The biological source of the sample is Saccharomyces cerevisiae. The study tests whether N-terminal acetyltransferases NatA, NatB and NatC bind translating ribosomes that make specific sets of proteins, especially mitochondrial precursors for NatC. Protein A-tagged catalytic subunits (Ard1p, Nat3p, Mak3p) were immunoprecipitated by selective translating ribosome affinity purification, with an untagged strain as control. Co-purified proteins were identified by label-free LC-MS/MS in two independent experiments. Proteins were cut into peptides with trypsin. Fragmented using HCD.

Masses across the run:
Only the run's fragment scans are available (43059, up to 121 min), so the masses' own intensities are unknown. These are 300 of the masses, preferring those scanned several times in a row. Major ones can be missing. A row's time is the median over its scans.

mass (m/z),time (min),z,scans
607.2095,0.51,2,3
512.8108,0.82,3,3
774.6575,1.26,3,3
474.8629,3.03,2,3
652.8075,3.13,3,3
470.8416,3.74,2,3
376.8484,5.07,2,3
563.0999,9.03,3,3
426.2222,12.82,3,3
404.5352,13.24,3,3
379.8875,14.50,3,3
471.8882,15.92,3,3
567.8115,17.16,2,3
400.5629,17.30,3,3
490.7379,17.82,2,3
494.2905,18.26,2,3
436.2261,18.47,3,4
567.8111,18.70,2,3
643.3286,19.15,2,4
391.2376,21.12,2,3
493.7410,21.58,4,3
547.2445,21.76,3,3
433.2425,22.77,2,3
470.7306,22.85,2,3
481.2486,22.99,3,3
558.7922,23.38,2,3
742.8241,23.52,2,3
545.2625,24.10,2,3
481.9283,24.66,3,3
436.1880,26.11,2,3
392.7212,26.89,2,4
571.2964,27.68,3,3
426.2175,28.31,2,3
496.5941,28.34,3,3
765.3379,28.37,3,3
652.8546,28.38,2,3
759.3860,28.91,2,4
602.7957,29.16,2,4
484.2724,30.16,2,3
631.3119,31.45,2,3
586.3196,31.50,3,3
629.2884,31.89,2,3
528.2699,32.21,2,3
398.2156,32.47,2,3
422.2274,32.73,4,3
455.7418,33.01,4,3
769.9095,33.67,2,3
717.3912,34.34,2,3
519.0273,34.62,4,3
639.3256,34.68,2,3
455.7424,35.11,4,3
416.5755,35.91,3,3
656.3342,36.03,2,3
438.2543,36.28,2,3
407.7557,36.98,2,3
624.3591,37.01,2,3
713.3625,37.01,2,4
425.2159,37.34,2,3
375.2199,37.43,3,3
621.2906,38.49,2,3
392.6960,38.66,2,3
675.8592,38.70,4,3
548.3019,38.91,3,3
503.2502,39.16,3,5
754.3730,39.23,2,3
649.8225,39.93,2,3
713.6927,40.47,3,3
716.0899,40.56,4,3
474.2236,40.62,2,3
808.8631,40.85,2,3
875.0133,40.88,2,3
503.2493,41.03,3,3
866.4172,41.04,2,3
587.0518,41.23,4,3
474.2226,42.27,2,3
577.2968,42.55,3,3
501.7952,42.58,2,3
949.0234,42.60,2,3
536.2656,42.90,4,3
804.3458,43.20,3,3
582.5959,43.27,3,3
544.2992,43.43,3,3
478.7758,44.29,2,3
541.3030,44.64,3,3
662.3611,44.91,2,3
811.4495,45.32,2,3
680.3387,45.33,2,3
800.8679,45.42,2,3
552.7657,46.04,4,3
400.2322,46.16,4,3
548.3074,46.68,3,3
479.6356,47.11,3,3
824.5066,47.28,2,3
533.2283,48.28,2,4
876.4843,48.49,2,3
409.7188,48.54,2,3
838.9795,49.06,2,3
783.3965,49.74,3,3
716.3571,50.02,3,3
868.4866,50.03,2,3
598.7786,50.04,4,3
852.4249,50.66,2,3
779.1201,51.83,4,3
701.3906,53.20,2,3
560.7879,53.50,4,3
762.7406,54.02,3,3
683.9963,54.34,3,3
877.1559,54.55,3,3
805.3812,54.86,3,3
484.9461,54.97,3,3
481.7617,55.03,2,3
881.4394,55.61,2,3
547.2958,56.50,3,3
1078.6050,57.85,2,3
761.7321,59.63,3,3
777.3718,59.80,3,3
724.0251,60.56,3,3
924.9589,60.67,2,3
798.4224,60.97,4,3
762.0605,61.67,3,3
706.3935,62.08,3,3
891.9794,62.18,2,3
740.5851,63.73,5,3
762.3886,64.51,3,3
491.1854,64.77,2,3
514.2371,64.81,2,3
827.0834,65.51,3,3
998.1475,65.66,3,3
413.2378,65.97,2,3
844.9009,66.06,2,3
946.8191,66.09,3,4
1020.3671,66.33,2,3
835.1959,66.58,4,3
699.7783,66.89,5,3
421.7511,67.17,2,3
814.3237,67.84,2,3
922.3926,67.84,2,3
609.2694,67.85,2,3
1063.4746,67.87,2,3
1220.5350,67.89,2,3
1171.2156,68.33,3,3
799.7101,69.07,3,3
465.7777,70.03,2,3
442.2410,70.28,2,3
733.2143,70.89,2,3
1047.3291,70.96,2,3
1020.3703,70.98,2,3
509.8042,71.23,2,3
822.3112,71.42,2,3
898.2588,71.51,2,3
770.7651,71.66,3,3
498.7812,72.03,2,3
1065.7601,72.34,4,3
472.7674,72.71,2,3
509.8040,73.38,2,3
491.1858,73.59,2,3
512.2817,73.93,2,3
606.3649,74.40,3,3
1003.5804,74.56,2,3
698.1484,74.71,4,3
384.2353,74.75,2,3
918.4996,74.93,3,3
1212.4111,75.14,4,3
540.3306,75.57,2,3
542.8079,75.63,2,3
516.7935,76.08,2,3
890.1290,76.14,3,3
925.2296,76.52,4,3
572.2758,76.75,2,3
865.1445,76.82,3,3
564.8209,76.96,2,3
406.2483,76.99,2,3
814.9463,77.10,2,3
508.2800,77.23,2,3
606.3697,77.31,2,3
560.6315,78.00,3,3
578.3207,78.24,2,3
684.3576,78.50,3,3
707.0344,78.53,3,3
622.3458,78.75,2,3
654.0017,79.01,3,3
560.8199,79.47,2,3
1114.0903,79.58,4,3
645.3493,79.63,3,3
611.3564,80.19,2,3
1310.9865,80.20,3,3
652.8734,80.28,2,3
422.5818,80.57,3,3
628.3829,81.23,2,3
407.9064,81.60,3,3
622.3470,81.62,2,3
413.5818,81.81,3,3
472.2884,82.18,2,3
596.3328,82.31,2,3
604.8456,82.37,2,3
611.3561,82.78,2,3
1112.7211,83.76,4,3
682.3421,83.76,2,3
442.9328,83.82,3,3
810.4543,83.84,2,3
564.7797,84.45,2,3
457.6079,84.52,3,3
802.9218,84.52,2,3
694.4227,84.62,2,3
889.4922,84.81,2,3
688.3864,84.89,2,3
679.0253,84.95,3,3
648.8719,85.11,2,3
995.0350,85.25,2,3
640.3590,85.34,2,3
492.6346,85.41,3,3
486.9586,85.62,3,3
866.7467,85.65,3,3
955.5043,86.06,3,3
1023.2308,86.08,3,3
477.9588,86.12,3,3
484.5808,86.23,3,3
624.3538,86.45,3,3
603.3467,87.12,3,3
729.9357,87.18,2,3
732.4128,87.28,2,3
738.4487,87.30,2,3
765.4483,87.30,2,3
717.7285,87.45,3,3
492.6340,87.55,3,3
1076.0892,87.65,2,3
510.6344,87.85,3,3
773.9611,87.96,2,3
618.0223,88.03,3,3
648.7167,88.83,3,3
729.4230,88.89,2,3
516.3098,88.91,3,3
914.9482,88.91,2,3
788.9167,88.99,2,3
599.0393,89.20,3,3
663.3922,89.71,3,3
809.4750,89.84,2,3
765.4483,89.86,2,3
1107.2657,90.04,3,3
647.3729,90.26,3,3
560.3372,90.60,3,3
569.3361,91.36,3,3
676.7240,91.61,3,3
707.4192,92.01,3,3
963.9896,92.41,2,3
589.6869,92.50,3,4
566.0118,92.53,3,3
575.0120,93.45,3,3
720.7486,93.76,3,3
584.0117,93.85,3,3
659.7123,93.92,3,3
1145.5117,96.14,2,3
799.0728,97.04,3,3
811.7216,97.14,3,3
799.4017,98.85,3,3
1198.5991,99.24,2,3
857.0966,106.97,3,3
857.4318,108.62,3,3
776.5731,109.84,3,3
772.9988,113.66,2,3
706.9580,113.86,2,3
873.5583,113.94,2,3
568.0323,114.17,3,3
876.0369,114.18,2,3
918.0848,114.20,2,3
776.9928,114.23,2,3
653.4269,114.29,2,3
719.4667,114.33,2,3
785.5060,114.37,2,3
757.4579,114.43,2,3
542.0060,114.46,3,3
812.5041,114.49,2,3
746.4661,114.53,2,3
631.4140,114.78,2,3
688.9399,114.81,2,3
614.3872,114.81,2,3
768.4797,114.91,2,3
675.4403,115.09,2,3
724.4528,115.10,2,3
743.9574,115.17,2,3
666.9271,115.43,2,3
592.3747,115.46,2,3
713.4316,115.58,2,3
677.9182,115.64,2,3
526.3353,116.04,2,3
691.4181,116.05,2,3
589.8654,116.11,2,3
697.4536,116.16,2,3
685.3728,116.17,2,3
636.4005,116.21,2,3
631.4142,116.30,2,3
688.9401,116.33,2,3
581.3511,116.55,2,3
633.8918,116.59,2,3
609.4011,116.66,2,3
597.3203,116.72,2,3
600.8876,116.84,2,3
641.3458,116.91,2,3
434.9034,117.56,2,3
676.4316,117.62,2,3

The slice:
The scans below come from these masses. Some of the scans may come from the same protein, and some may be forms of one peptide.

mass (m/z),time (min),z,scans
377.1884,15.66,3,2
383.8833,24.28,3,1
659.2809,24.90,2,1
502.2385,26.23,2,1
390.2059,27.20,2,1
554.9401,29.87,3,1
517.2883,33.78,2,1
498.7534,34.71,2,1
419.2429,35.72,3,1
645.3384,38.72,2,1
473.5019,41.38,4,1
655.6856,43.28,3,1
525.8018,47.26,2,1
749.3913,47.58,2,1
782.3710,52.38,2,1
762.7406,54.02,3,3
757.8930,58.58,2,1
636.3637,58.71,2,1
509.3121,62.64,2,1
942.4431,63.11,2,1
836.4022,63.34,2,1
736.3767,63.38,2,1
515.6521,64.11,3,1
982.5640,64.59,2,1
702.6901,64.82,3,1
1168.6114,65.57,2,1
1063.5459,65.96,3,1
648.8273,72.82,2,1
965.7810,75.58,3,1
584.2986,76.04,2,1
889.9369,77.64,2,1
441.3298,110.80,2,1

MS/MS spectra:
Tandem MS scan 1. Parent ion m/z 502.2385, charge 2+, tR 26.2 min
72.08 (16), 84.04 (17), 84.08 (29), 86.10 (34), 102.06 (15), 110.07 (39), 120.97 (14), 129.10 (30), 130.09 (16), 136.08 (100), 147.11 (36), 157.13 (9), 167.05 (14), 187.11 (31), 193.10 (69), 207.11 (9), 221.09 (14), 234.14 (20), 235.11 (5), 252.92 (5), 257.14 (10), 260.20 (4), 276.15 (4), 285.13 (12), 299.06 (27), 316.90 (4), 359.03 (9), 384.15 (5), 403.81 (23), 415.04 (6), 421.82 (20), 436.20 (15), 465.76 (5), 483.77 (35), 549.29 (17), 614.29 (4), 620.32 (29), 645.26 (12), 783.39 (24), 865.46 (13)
Shortlist:
#1 GYYAISDSK - 99%
Source protein: U3 small nucleolar RNA-associated protein 6 (UTP6, Q02354)
Labelled peaks:
- 136.08: imm Y
- 193.10: a2
- 147.11: y1
- 86.10: imm L/I
- 129.10: y1-H2O
- 84.08: imm K-NH3
- 620.32: y6
- 783.39: y7
- 234.14: y2
- 549.29: y5
- 130.09: y1-NH3
- 436.20: y4
- 221.09: b2
- 207.11: int(YA-CO)
- 235.11: int(YA)
- 384.15: b3

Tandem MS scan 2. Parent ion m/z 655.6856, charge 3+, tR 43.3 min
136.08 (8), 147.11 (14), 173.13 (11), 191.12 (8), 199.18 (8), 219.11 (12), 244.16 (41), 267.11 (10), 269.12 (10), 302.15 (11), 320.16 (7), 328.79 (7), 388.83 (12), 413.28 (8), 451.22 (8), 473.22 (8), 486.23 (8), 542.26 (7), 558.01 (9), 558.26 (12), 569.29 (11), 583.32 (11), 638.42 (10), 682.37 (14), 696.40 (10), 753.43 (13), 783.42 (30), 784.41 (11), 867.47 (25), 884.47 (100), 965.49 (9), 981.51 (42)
Shortlist:
#1 ERPLSIGNNVTTLSYTAK at M+1 - 99%
Source protein: Serine/threonine-protein kinase PKH3 (PKH3, Q03306)
Labelled peaks:
- 884.47: y8
- 981.51: b9
- 783.42: y7
- 867.47: b8
- 147.11: y1
- 682.37: y6
- 753.43: b7
- 569.29: y5
- 583.32: b5
- 269.12: b2-NH3
- 696.40: b6
- 136.08: imm Y

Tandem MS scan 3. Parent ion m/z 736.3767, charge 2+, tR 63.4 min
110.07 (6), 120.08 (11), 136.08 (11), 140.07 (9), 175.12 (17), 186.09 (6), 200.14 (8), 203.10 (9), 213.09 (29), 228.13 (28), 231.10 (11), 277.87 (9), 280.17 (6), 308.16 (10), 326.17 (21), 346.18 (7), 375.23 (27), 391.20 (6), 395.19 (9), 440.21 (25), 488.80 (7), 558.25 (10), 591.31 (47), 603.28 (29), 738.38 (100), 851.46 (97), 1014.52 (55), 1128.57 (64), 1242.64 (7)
Shortlist:
#1 ETLNYLFSESLR - 99%
Source protein: U3 small nucleolar RNA-associated protein 6 (UTP6, Q02354)
Labelled peaks:
- 738.38: y6
- 851.46: y7
- 1128.57: y9
- 1014.52: y8
- 591.31: y5
- 213.09: b2-H2O
- 603.28: b5-H2O
- 228.13: int(LN)
- 375.23: y3
- 440.21: b4-H2O
- 326.17: b3-H2O
- 175.12: y1
- 136.08: imm Y
- 120.08: imm F
- 231.10: b2
- 203.10: a2
- 200.14: int(LN-CO)
- 391.20: int(LNY)

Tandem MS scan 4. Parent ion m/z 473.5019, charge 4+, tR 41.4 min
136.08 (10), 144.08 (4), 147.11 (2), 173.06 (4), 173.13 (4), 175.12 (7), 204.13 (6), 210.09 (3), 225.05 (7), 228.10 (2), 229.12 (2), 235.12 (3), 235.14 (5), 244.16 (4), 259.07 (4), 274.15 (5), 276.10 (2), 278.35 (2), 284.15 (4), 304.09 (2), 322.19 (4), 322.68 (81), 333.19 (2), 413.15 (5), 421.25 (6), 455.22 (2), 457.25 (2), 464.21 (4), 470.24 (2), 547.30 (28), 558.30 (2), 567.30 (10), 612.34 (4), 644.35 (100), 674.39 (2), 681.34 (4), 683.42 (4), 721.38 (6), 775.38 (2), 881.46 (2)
Shortlist:
#1 ISSPHFVEISLNPHGTR - 90%
Source protein: Pumilio homology domain family member 4 (PUF4, P25339)
Labelled peaks:
- 567.30: y5
- 175.12: y1
- 681.34: y6
- 173.13: a2
- 284.15: y5++
- 333.19: y3
- 881.46: y8
- 470.24: y4
- 457.25: y12+++

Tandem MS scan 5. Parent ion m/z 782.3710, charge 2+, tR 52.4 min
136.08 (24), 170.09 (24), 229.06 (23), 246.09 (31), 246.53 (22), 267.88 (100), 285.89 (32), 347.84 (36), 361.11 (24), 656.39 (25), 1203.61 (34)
Shortlist:
#1 NMDPSYEAPLELGK - 60%
Source protein: Acetyl-CoA carboxylase, mitochondrial (HFA1, P32874), if the peptide is right
Labelled peaks:
- 1203.61: y11
- 246.09: b2
- 656.39: y6
- 136.08: imm Y
- 361.11: b3
- 229.06: b2-NH3

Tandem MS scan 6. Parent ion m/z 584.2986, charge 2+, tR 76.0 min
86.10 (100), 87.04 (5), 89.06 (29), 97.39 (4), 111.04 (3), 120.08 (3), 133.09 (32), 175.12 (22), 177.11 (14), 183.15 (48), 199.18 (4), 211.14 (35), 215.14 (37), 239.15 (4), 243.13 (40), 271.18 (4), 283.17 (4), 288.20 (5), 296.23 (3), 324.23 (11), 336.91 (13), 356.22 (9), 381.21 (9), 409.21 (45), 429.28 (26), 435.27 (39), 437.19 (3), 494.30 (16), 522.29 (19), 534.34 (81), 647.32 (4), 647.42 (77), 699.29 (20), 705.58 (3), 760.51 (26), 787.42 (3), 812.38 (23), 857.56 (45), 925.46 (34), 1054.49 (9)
Shortlist:
#1 IELLDFMMR - 99%
Source protein: Telomere length regulator protein RIF1 (RIF1, P29539)
Labelled peaks:
- 86.10: imm L/I
- 243.13: b2
- 215.14: a2
- 925.46: y7
- 812.38: y6
- 175.12: y1
- 699.29: y5
- 1054.49: y8
- 356.22: b3
- 120.08: imm F
- 437.19: y3

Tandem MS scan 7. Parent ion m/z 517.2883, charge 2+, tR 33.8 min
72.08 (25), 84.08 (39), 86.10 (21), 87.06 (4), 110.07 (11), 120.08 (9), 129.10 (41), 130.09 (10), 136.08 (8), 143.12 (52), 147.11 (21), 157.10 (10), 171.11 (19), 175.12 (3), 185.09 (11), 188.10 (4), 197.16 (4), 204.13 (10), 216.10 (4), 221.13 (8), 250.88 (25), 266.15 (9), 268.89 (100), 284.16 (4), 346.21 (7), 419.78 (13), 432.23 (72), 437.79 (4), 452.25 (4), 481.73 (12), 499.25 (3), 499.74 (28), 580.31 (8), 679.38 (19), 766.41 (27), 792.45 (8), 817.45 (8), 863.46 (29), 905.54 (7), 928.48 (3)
Shortlist:
#1 AVPSVQTFGK - 99%
Source protein: Small ribosomal subunit protein uS9A (RPS16A, P0CX51)
Labelled peaks:
- 432.23: y8++
- 143.12: a2
- 129.10: y1-H2O
- 84.08: imm K-NH3
- 863.46: y8
- 766.41: y7
- 72.08: imm V
- 147.11: y1
- 679.38: y6
- 171.11: b2
- 185.09: int(PS)
- 157.10: int(PS-CO)
- 204.13: y2
- 130.09: y1-NH3
- 266.15: int(VPS-H2O)
- 120.08: imm F
- 580.31: y5
- 284.16: int(VPS)
- 452.25: y4

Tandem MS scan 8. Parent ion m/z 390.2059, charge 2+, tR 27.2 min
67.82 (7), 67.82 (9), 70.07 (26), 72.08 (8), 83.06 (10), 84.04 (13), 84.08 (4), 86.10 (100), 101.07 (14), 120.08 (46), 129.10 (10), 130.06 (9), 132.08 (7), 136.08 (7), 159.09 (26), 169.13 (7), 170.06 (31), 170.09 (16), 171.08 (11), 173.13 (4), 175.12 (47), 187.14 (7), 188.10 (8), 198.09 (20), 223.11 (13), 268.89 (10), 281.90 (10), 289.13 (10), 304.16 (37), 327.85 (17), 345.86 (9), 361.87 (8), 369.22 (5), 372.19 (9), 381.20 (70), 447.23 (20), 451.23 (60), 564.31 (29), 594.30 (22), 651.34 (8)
Shortlist:
#1 AGSLEFR - 95%
Source protein: Respiration factor (RSF2, A6ZQ83)
Labelled peaks:
- 86.10: imm L/I
- 381.20: p-H2O++
- 451.23: y3
- 175.12: y1
- 120.08: imm F
- 564.31: y4
- 198.09: b3-H2O
- 101.07: a2
- 84.04: imm E-H2O
- 651.34: y5
- 188.10: a3

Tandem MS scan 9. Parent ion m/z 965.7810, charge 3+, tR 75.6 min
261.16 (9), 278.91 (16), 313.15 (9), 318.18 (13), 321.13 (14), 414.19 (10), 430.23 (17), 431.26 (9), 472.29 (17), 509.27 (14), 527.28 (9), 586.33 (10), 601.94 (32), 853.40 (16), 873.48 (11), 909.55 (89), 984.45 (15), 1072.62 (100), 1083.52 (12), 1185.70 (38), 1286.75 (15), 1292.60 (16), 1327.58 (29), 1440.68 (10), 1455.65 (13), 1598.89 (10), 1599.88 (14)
Shortlist:
#1 SDLHSALEMVDEIYDTNSTVEDIGNK - 90%
Source protein: Putative mitochondrial translation system component PET127 (PET127, P32606)
Labelled peaks:
- 1327.58: b12
- 853.40: b8
- 1292.60: y12
- 984.45: b9
- 318.18: y3
- 1455.65: y13
- 1083.52: b10
- 1440.68: b13
- 431.26: y4
- 261.16: y2

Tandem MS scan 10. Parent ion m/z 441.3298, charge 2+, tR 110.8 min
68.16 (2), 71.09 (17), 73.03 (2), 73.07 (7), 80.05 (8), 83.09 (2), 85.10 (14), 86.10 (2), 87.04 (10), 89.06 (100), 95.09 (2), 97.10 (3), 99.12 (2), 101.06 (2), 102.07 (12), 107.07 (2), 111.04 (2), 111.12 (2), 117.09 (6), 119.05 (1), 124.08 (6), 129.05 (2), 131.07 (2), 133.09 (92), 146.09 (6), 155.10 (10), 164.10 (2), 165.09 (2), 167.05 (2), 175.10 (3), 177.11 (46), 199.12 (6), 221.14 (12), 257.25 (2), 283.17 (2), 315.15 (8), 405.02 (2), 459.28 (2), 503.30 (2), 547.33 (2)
Shortlist: unknown

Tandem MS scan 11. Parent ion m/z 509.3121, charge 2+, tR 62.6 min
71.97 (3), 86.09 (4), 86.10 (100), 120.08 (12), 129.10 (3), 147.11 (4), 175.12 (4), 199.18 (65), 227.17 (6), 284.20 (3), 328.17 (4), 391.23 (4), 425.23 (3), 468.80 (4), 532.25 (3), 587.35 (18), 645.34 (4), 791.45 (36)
Shortlist:
#1 LIGFPVMIK - 99%
Source protein: Acetyl-CoA carboxylase, mitochondrial (HFA1, P32874)
Labelled peaks:
- 86.10: imm L/I
- 199.18: a2
- 791.45: y7
- 587.35: y5
- 120.08: imm F
- 227.17: b2
- 391.23: y3
- 328.17: int(PVM)
- 147.11: y1
- 129.10: y1-H2O
- 284.20: b3

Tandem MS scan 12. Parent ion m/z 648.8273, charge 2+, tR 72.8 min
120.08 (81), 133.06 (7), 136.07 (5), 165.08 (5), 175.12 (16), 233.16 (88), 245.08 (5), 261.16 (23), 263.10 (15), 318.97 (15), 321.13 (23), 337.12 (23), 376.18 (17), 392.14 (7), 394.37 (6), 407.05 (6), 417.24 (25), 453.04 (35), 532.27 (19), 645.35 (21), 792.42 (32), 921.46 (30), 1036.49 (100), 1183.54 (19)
Shortlist:
#1 LFDEFLDLER - 99%
Source protein: U3 small nucleolar RNA-associated protein 6 (UTP6, Q02354)
Labelled peaks:
- 1036.49: y8
- 233.16: a2
- 120.08: imm F
- 792.42: y6
- 921.46: y7
- 417.24: y3
- 261.16: b2
- 645.35: y5
- 1183.54: y9
- 532.27: y4
- 376.18: b3
- 175.12: y1
- 263.10: int(FD)
- 392.14: int(FDE)
- 245.08: int(DE)

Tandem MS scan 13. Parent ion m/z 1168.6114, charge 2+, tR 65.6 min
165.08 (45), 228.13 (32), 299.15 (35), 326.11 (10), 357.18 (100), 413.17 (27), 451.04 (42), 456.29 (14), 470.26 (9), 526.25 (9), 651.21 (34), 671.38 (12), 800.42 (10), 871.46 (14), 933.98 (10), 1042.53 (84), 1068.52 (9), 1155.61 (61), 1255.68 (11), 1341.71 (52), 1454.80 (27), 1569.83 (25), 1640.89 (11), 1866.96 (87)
Shortlist:
#1 LNELPEADISVLGNAETNPALR - 99%
Source protein: U3 small nucleolar RNA-associated protein 6 (UTP6, Q02354)
Labelled peaks:
- 357.18: b3
- 1866.96: y18
- 1042.53: y10
- 1155.61: y11
- 1341.71: y13
- 228.13: b2
- 1454.80: y14
- 413.17: int(PEAD)
- 1569.83: y15
- 871.46: y8
- 456.29: y4
- 671.38: y6
- 1640.89: y16
- 933.98: y18++
- 800.42: y7
- 470.26: b4
- 526.25: int(PEADI)

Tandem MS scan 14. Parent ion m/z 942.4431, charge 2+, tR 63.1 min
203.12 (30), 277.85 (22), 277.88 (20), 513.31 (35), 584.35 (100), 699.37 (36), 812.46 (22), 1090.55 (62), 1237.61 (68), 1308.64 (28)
Shortlist:
#1 VMESEAFDYLDAPIQR - 90%
Source protein: Pyruvate dehydrogenase E1 component subunit beta, mitochondrial (PDB1, P32473)
Labelled peaks:
- 584.35: y5
- 1237.61: y10
- 1090.55: y9
- 699.37: y6
- 513.31: y4
- 203.12: a2
- 1308.64: y11
- 812.46: y7

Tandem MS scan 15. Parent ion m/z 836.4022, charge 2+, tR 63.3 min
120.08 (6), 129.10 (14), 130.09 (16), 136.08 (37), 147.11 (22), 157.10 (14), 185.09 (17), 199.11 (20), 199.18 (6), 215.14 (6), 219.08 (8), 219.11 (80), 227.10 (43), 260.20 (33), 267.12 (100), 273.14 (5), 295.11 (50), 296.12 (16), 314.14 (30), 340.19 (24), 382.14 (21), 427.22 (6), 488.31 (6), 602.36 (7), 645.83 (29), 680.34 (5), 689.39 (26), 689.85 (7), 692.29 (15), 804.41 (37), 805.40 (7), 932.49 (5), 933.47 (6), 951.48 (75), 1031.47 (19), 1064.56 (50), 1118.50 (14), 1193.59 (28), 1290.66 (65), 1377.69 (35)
Shortlist:
#1 YMSPELFDSNLDIK - 99%
Source protein: Serine/threonine-protein kinase KSP1 (KSP1, P38691)
Labelled peaks:
- 267.12: a2
- 951.48: y8
- 1290.66: y11
- 295.11: b2
- 1064.56: y9
- 227.10: int(PE)
- 804.41: y7
- 136.08: imm Y
- 1377.69: y12
- 260.20: y2
- 314.14: int(SPE)
- 645.83: y11++
- 1193.59: y10
- 689.39: y6
- 340.19: int(PEL)
- 147.11: y1
- 382.14: b3
- 199.11: int(PE-CO)
- 185.09: int(SP)
- 296.12: int(SPE-H2O)
- 130.09: y1-NH3
- 129.10: y1-H2O
- 157.10: int(SP-CO)
- 219.08: int(MS)
- 602.36: y5
- 427.22: int(SPEL)
- 933.47: y8-H2O
- 120.08: imm F
- 488.31: y4
- 680.34: y12-H2O++

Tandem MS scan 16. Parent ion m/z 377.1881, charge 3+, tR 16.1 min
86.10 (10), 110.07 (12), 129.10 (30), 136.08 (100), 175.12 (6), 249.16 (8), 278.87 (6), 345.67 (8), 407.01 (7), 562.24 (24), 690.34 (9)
Shortlist:
#1 YYLKEEER - 75%
Source protein: Large ribosomal subunit protein bL27m (MRP7, P12687), if the peptide is right
Labelled peaks:
- 136.08: imm Y
- 562.24: y4
- 86.10: imm L/I
- 690.34: y5
- 345.67: y5++
- 175.12: y1

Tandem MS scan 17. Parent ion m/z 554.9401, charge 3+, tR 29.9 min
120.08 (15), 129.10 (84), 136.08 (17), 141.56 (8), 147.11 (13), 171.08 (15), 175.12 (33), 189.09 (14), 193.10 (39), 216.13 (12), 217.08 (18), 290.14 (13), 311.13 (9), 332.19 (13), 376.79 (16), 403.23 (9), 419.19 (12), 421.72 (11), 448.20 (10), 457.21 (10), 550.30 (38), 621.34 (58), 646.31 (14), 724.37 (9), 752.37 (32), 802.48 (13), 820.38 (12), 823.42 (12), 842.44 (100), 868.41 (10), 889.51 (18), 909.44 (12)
Shortlist:
#1 TDNQFSKPVNIEDR - 90%
Source protein: Serine/threonine-protein kinase KSP1 (KSP1, P38691)
Labelled peaks:
- 842.44: y7
- 175.12: y1
- 217.08: b2
- 120.08: imm F
- 646.31: y5
- 189.09: a2
- 290.14: y2
- 419.19: y3
- 421.72: y7++

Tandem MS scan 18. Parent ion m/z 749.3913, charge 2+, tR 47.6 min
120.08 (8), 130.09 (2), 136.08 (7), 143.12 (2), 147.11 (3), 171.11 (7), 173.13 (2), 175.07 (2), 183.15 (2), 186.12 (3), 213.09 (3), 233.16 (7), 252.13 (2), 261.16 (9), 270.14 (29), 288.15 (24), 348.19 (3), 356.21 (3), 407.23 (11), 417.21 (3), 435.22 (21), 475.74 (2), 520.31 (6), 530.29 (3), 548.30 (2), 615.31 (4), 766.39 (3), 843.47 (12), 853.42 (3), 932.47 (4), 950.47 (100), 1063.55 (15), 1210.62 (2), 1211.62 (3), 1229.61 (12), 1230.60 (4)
Shortlist:
#1 SSLFLPSGSSSTSLK - 99%
Source protein: Ubiquitin ligase-binding protein BUL1 (BUL1, P48524)
Labelled peaks:
- 950.47: y10
- 270.14: b3-H2O
- 288.15: b3
- 435.22: b4
- 1063.55: y11
- 407.23: a4
- 261.16: int(LF)
- 120.08: imm F
- 233.16: int(LF-CO)
- 520.31: a5
- 932.47: y10-H2O
- 417.21: b4-H2O
- 766.39: y8
- 147.11: y1
- 348.19: int(SLF)
- 853.42: y9
- 1211.62: y12 iso1
- 530.29: b5-H2O
- 1210.62: y12
- 548.30: b5
- 130.09: y1-NH3
- 475.74: y10++
- 175.07: b2

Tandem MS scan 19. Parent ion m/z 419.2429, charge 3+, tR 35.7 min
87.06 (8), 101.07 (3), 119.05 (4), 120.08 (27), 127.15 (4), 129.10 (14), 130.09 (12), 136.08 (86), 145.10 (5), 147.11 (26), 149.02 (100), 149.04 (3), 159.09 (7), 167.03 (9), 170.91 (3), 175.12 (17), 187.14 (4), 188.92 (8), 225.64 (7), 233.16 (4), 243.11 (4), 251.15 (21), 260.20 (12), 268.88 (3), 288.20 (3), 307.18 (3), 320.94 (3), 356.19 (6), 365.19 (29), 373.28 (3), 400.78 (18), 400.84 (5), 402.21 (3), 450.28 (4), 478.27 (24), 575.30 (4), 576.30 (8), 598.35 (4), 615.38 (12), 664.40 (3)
Shortlist:
#1 IHNIYNQLLK - 99%
Source protein: U3 small nucleolar RNA-associated protein 6 (UTP6, Q02354)
Labelled peaks:
- 136.08: imm Y
- 365.19: b3
- 147.11: y1
- 478.27: b4
- 251.15: b2
- 129.10: y1-H2O
- 615.38: y5
- 260.20: y2
- 130.09: y1-NH3
- 87.06: imm N
- 598.35: y5-NH3
- 187.14: y3++
- 243.11: int(NQ)
- 450.28: a4
- 101.07: imm Q
- 373.28: y3

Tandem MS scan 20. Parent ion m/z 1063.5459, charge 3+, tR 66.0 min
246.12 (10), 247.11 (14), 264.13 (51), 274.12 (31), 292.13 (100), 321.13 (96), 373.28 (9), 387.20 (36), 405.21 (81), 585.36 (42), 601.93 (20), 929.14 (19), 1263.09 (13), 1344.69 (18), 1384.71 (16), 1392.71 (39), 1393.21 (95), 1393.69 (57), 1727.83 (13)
Shortlist:
#1 QYIPPPLTTSLHINNNNNESNELPDLLK - 60%
Source protein: Serine/threonine-protein kinase KSP1 (KSP1, P38691), if the peptide is right
Labelled peaks:
- 292.13: b2
- 1393.21: y25++ iso1
- 405.21: b3
- 264.13: a2
- 585.36: y5
- 1392.71: y25++
- 387.20: b3-H2O
- 274.12: b2-H2O
- 1727.83: y15
- 373.28: y3

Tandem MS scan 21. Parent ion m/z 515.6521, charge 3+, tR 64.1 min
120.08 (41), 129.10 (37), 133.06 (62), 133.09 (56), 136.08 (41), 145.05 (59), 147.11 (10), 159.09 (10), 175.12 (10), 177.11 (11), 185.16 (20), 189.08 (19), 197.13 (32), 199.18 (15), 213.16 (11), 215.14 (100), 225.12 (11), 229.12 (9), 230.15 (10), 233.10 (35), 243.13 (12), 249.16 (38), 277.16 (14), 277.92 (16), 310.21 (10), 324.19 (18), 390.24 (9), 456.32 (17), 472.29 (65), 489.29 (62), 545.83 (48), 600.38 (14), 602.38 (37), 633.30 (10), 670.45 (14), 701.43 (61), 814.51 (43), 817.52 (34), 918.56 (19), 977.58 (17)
Shortlist:
#1 ELVLLYLTKPLSR - 99%
Source protein: Telomere length regulator protein RIF1 (RIF1, P29539)
Labelled peaks:
- 215.14: a2
- 472.29: y4
- 489.29: y8++
- 701.43: y6
- 545.83: y9++
- 814.51: y7
- 136.08: imm Y
- 249.16: int(LY-CO)
- 602.38: y10++
- 185.16: int(LV-CO)
- 324.19: b3-H2O
- 977.58: y8
- 277.16: int(LY)
- 600.38: y5
- 243.13: b2
- 225.12: b2-H2O
- 213.16: int(LV)
- 175.12: y1
- 230.15: int(TK)
- 390.24: int(LLY)

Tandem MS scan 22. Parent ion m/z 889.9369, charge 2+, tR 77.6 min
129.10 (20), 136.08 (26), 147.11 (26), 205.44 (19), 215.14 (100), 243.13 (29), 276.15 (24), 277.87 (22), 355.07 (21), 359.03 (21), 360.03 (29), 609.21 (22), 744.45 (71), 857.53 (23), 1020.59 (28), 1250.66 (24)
Shortlist:
#1 IENGDDDYILELLEK - 99%
Source protein: Telomere length regulator protein RIF1 (RIF1, P29539)
Labelled peaks:
- 215.14: a2
- 744.45: y6
- 243.13: b2
- 1020.59: y8
- 147.11: y1
- 136.08: imm Y
- 276.15: y2
- 1250.66: y10
- 857.53: y7
- 129.10: y1-H2O

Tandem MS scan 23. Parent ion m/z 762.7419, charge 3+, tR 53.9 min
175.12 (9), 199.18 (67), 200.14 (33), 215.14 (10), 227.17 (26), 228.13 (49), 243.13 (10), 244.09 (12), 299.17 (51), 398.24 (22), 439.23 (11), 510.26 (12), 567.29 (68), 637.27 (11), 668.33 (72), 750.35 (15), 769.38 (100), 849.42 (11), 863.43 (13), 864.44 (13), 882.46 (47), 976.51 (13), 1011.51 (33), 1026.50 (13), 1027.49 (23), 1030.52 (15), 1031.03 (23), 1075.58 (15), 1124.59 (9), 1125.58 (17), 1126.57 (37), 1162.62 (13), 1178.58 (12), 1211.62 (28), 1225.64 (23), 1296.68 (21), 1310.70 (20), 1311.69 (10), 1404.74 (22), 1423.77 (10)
Shortlist:
#1 LLNEAQGHIVSLELTTGATYR - 99%
Source protein: Small nuclear ribonucleoprotein Sm D3 (SMD3, P43321)
Labelled peaks:
- 769.38: y7
- 668.33: y6
- 567.29: y5
- 199.18: a2
- 228.13: int(LN)
- 882.46: y8
- 1011.51: y9
- 200.14: int(LN-CO)
- 1211.62: y11
- 227.17: b2
- 1031.03: y19++ iso1
- 1404.74: b13
- 1310.70: y12
- 1075.58: b10
- 1030.52: y19++
- 1162.62: b11
- 863.43: b8
- 976.51: b9
- 510.26: y4
- 244.09: int(NE)
- 439.23: y3
- 215.14: int(LT)
- 1423.77: y13
- 243.13: int(LE)
- 1124.59: y10
- 175.12: y1

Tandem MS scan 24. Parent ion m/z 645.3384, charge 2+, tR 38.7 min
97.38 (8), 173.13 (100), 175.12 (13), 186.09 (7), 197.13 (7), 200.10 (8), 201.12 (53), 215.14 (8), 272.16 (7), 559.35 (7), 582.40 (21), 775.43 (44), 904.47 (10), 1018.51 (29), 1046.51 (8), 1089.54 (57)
Shortlist:
#1 SIANEESSLALR - 99%
Source protein: Telomere length regulator protein RIF1 (RIF1, P29539)
Labelled peaks:
- 173.13: a2
- 1089.54: y10
- 201.12: b2
- 775.43: y7
- 1018.51: y9
- 175.12: y1
- 904.47: y8
- 559.35: y5
- 272.16: b3
- 186.09: int(AN)

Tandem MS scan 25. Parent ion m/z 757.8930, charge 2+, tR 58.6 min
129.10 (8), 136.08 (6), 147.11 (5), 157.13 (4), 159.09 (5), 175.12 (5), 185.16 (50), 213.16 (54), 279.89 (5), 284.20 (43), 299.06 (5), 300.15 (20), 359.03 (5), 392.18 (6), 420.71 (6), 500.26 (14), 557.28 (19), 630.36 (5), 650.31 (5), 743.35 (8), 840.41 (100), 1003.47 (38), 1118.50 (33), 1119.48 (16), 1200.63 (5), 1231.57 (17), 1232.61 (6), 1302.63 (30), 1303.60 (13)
Shortlist:
#1 IVALDYPWGPNNR - 99%
Source protein: Serine/threonine-protein kinase PKH3 (PKH3, Q03306)
Labelled peaks:
- 840.41: y7
- 213.16: b2
- 185.16: a2
- 284.20: b3
- 1003.47: y8
- 1118.50: y9
- 1302.63: y11
- 300.15: int(ALD)
- 557.28: y5
- 1231.57: y10
- 500.26: y4
- 743.35: y6
- 420.71: y7++
- 136.08: imm Y
- 392.18: int(LDY)
- 175.12: y1
- 159.09: imm W

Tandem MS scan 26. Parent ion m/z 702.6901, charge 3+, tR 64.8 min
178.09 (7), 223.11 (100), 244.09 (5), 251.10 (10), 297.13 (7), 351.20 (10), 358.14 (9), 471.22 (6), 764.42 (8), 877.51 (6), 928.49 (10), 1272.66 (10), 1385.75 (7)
Shortlist:
#1 SYNENLLEEHLNSLVGFK - 90%
Source protein: Putative mitochondrial translation system component PET127 (PET127, P32606)
Labelled peaks:
- 223.11: a2
- 251.10: b2
- 351.20: y3
- 1272.66: y11
- 928.49: y16++
- 358.14: int(NEN)
- 764.42: y7
- 1385.75: y12
- 471.22: int(NENL)
- 877.51: y8
- 244.09: int(NE)

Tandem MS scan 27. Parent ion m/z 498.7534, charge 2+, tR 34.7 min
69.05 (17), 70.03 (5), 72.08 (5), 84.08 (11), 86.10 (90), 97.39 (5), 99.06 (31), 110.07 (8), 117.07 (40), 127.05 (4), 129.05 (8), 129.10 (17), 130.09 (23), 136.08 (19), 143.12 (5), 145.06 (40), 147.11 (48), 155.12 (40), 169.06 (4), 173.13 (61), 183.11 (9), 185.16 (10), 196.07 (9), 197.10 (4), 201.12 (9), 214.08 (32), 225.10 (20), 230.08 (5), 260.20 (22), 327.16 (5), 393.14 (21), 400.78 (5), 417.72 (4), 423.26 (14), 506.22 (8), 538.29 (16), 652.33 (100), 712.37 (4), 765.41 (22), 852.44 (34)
Shortlist:
#1 GSSINDYIK - 99%
Source protein: U3 small nucleolar RNA-associated protein 6 (UTP6, Q02354)
Labelled peaks:
- 652.33: y5
- 86.10: imm L/I
- 173.13: int(SI-CO)
- 147.11: y1
- 145.06: b2
- 117.07: a2
- 852.44: y7
- 214.08: b3-H2O
- 130.09: y1-NH3
- 765.41: y6
- 260.20: y2
- 393.14: int(NDY)
- 136.08: imm Y
- 129.10: y1-H2O
- 538.29: y4
- 423.26: y3
- 84.08: imm K-NH3
- 183.11: int(SI-H2O)
- 201.12: int(SI)
- 506.22: int(INDY)
- 327.16: b4-H2O
- 230.08: int(ND)
- 417.72: y7-H2O++
- 127.05: b2-H2O

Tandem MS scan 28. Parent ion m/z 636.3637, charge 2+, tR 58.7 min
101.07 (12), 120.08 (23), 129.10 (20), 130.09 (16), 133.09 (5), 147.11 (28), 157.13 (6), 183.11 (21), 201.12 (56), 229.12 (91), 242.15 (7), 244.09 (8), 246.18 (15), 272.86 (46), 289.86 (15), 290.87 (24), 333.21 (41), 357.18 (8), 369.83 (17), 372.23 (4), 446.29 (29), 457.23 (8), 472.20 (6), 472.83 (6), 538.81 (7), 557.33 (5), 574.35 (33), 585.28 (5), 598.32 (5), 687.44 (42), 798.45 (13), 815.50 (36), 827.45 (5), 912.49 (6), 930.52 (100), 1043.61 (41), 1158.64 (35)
Shortlist:
#1 LDIDQLQLSVK - 99%
Source protein: U3 small nucleolar RNA-associated protein 6 (UTP6, Q02354)
Labelled peaks:
- 930.52: y8
- 229.12: b2
- 201.12: a2
- 687.44: y6
- 333.21: y3
- 1043.61: y9
- 815.50: y7
- 1158.64: y10
- 574.35: y5
- 446.29: y4
- 147.11: y1
- 129.10: y1-H2O
- 130.09: y1-NH3
- 246.18: y2
- 101.07: imm Q
- 357.18: int(IDQ)
- 457.23: b4
- 244.09: int(DQ)
- 242.15: int(QL)
- 472.20: int(DIDQ)
- 557.33: y5-NH3

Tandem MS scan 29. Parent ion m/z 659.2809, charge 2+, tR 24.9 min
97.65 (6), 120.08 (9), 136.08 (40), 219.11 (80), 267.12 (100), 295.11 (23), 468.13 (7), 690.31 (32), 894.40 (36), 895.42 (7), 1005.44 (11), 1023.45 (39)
Shortlist:
#1 YMEGFSNNNNK - 90%
Source protein: Serine/threonine-protein kinase KSP1 (KSP1, P38691)
Labelled peaks:
- 267.12: a2
- 136.08: imm Y
- 1023.45: y9
- 894.40: y8
- 690.31: y6
- 295.11: b2
- 1005.44: y9-H2O
- 120.08: imm F

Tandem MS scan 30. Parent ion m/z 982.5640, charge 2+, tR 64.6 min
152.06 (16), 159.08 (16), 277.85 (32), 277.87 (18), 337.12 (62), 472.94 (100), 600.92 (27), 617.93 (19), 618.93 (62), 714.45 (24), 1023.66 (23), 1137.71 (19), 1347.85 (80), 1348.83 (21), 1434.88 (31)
Shortlist:
#1 INNSTSPINPLVINLVQK - 90%
Source protein: Serine/threonine-protein kinase PKH3 (PKH3, Q03306)
Labelled peaks:
- 1347.85: y12
- 1434.88: y13
- 714.45: y6
- 1023.66: y9
- 1137.71: y10

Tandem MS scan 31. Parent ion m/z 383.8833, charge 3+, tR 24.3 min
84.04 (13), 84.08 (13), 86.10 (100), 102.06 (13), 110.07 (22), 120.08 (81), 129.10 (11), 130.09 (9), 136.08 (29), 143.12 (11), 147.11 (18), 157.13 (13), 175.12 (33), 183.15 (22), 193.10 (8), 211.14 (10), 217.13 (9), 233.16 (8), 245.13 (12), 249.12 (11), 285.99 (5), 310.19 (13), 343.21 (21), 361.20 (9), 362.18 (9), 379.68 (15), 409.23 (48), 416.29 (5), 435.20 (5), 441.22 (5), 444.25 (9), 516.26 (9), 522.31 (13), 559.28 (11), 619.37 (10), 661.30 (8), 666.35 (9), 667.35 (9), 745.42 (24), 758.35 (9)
Shortlist:
#1 QLHVIDTPAR - 90%
Source protein: Serine/threonine-protein kinase PKH3 (PKH3, Q03306)
Labelled peaks:
- 86.10: imm L/I
- 175.12: y1
- 110.07: imm H
- 343.21: y3
- 84.04: imm Q-NH3
- 559.28: y5
- 361.20: b3-H2O
- 444.25: y4
- 362.18: b3-NH3

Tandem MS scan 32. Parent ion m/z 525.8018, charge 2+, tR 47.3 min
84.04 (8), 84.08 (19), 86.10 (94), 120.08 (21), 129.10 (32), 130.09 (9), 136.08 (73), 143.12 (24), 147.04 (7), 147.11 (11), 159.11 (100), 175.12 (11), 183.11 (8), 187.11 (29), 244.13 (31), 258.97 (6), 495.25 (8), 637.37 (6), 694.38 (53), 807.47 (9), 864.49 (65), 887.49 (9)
Shortlist:
#1 SVGIGSYLVR - 99%
Source protein: Acetyl-CoA carboxylase, mitochondrial (HFA1, P32874)
Labelled peaks:
- 159.11: a2
- 86.10: imm L/I
- 136.08: imm Y
- 864.49: y8
- 694.38: y6
- 244.13: b3
- 187.11: b2
- 175.12: y1
- 807.47: y7
- 637.37: y5

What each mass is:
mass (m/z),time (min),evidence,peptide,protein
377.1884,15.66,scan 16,YYLKEEER (uncertain),"MRP7, if the peptide is right"
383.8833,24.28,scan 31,QLHVIDTPAR,PKH3
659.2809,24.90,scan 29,YMEGFSNNNNK,KSP1
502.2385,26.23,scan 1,GYYAISDSK,UTP6
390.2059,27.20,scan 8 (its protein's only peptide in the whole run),AGSLEFR,RSF2 (rests on one peptide)
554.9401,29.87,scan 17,TDNQFSKPVNIEDR,KSP1
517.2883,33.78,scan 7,AVPSVQTFGK,RPS16A
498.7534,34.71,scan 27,GSSINDYIK,UTP6
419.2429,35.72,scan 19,IHNIYNQLLK,UTP6
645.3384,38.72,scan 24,SIANEESSLALR,RIF1
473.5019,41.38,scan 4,ISSPHFVEISLNPHGTR,PUF4
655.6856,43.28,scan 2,ERPLSIGNNVTTLSYTAK at M+1,PKH3
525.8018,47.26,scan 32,SVGIGSYLVR,HFA1
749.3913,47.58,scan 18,SSLFLPSGSSSTSLK,BUL1
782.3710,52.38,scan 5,NMDPSYEAPLELGK (uncertain),"HFA1, if the peptide is right"
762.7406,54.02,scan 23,LLNEAQGHIVSLELTTGATYR,SMD3
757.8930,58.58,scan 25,IVALDYPWGPNNR,PKH3
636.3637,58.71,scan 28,LDIDQLQLSVK,UTP6
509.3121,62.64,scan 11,LIGFPVMIK,HFA1
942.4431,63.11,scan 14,VMESEAFDYLDAPIQR,PDB1
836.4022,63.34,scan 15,YMSPELFDSNLDIK,KSP1
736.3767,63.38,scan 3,ETLNYLFSESLR,UTP6
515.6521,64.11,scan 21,ELVLLYLTKPLSR,RIF1
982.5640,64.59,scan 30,INNSTSPINPLVINLVQK,PKH3
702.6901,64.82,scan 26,SYNENLLEEHLNSLVGFK,PET127
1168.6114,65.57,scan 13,LNELPEADISVLGNAETNPALR,UTP6
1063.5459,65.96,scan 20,QYIPPPLTTSLHINNNNNESNELPDLLK (uncertain),"KSP1, if the peptide is right"
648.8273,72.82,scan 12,LFDEFLDLER,UTP6
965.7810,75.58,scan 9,SDLHSALEMVDEIYDTNSTVEDIGNK,PET127
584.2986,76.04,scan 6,IELLDFMMR,RIF1
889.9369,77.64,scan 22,IENGDDDYILELLEK,RIF1
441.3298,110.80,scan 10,unknown,-

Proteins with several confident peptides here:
- Scans 1, 3, 12, 13, 19, 27 and 28: 7 peptides of U3 small nucleolar RNA-associated protein 6 (UTP6, Q02354). These scans cover residues 47-55, 129-138, 245-266, 291-299, 307-318, 322-331 and 379-389 of its 440 residues.
- Scans 2, 25, 30 and 31: 4 peptides of Serine/threonine-protein kinase PKH3 (PKH3, Q03306). These scans cover residues 242-272, 335-344 and 692-709 of its 898 residues.
- Scans 6, 21, 22 and 24: 4 peptides of Telomere length regulator protein RIF1 (RIF1, P29539). These scans cover residues 1140-1154, 1195-1207, 1503-1514 and 1896-1904 of its 1916 residues.
- Scans 9 and 26: 2 peptides of Putative mitochondrial translation system component PET127 (PET127, P32606). These scans cover residues 54-79 and 615-632 of its 800 residues.
- Scans 11 and 32: 2 peptides of Acetyl-CoA carboxylase, mitochondrial (HFA1, P32874). These scans cover residues 320-328 and 1777-1786 of its 2273 residues. Scan 5 may belong here too.
- Scans 15, 17 and 29: 3 peptides of Serine/threonine-protein kinase KSP1 (KSP1, P38691). These scans cover residues 246-259, 471-484 and 534-544 of its 1029 residues. Scan 20 may belong here too.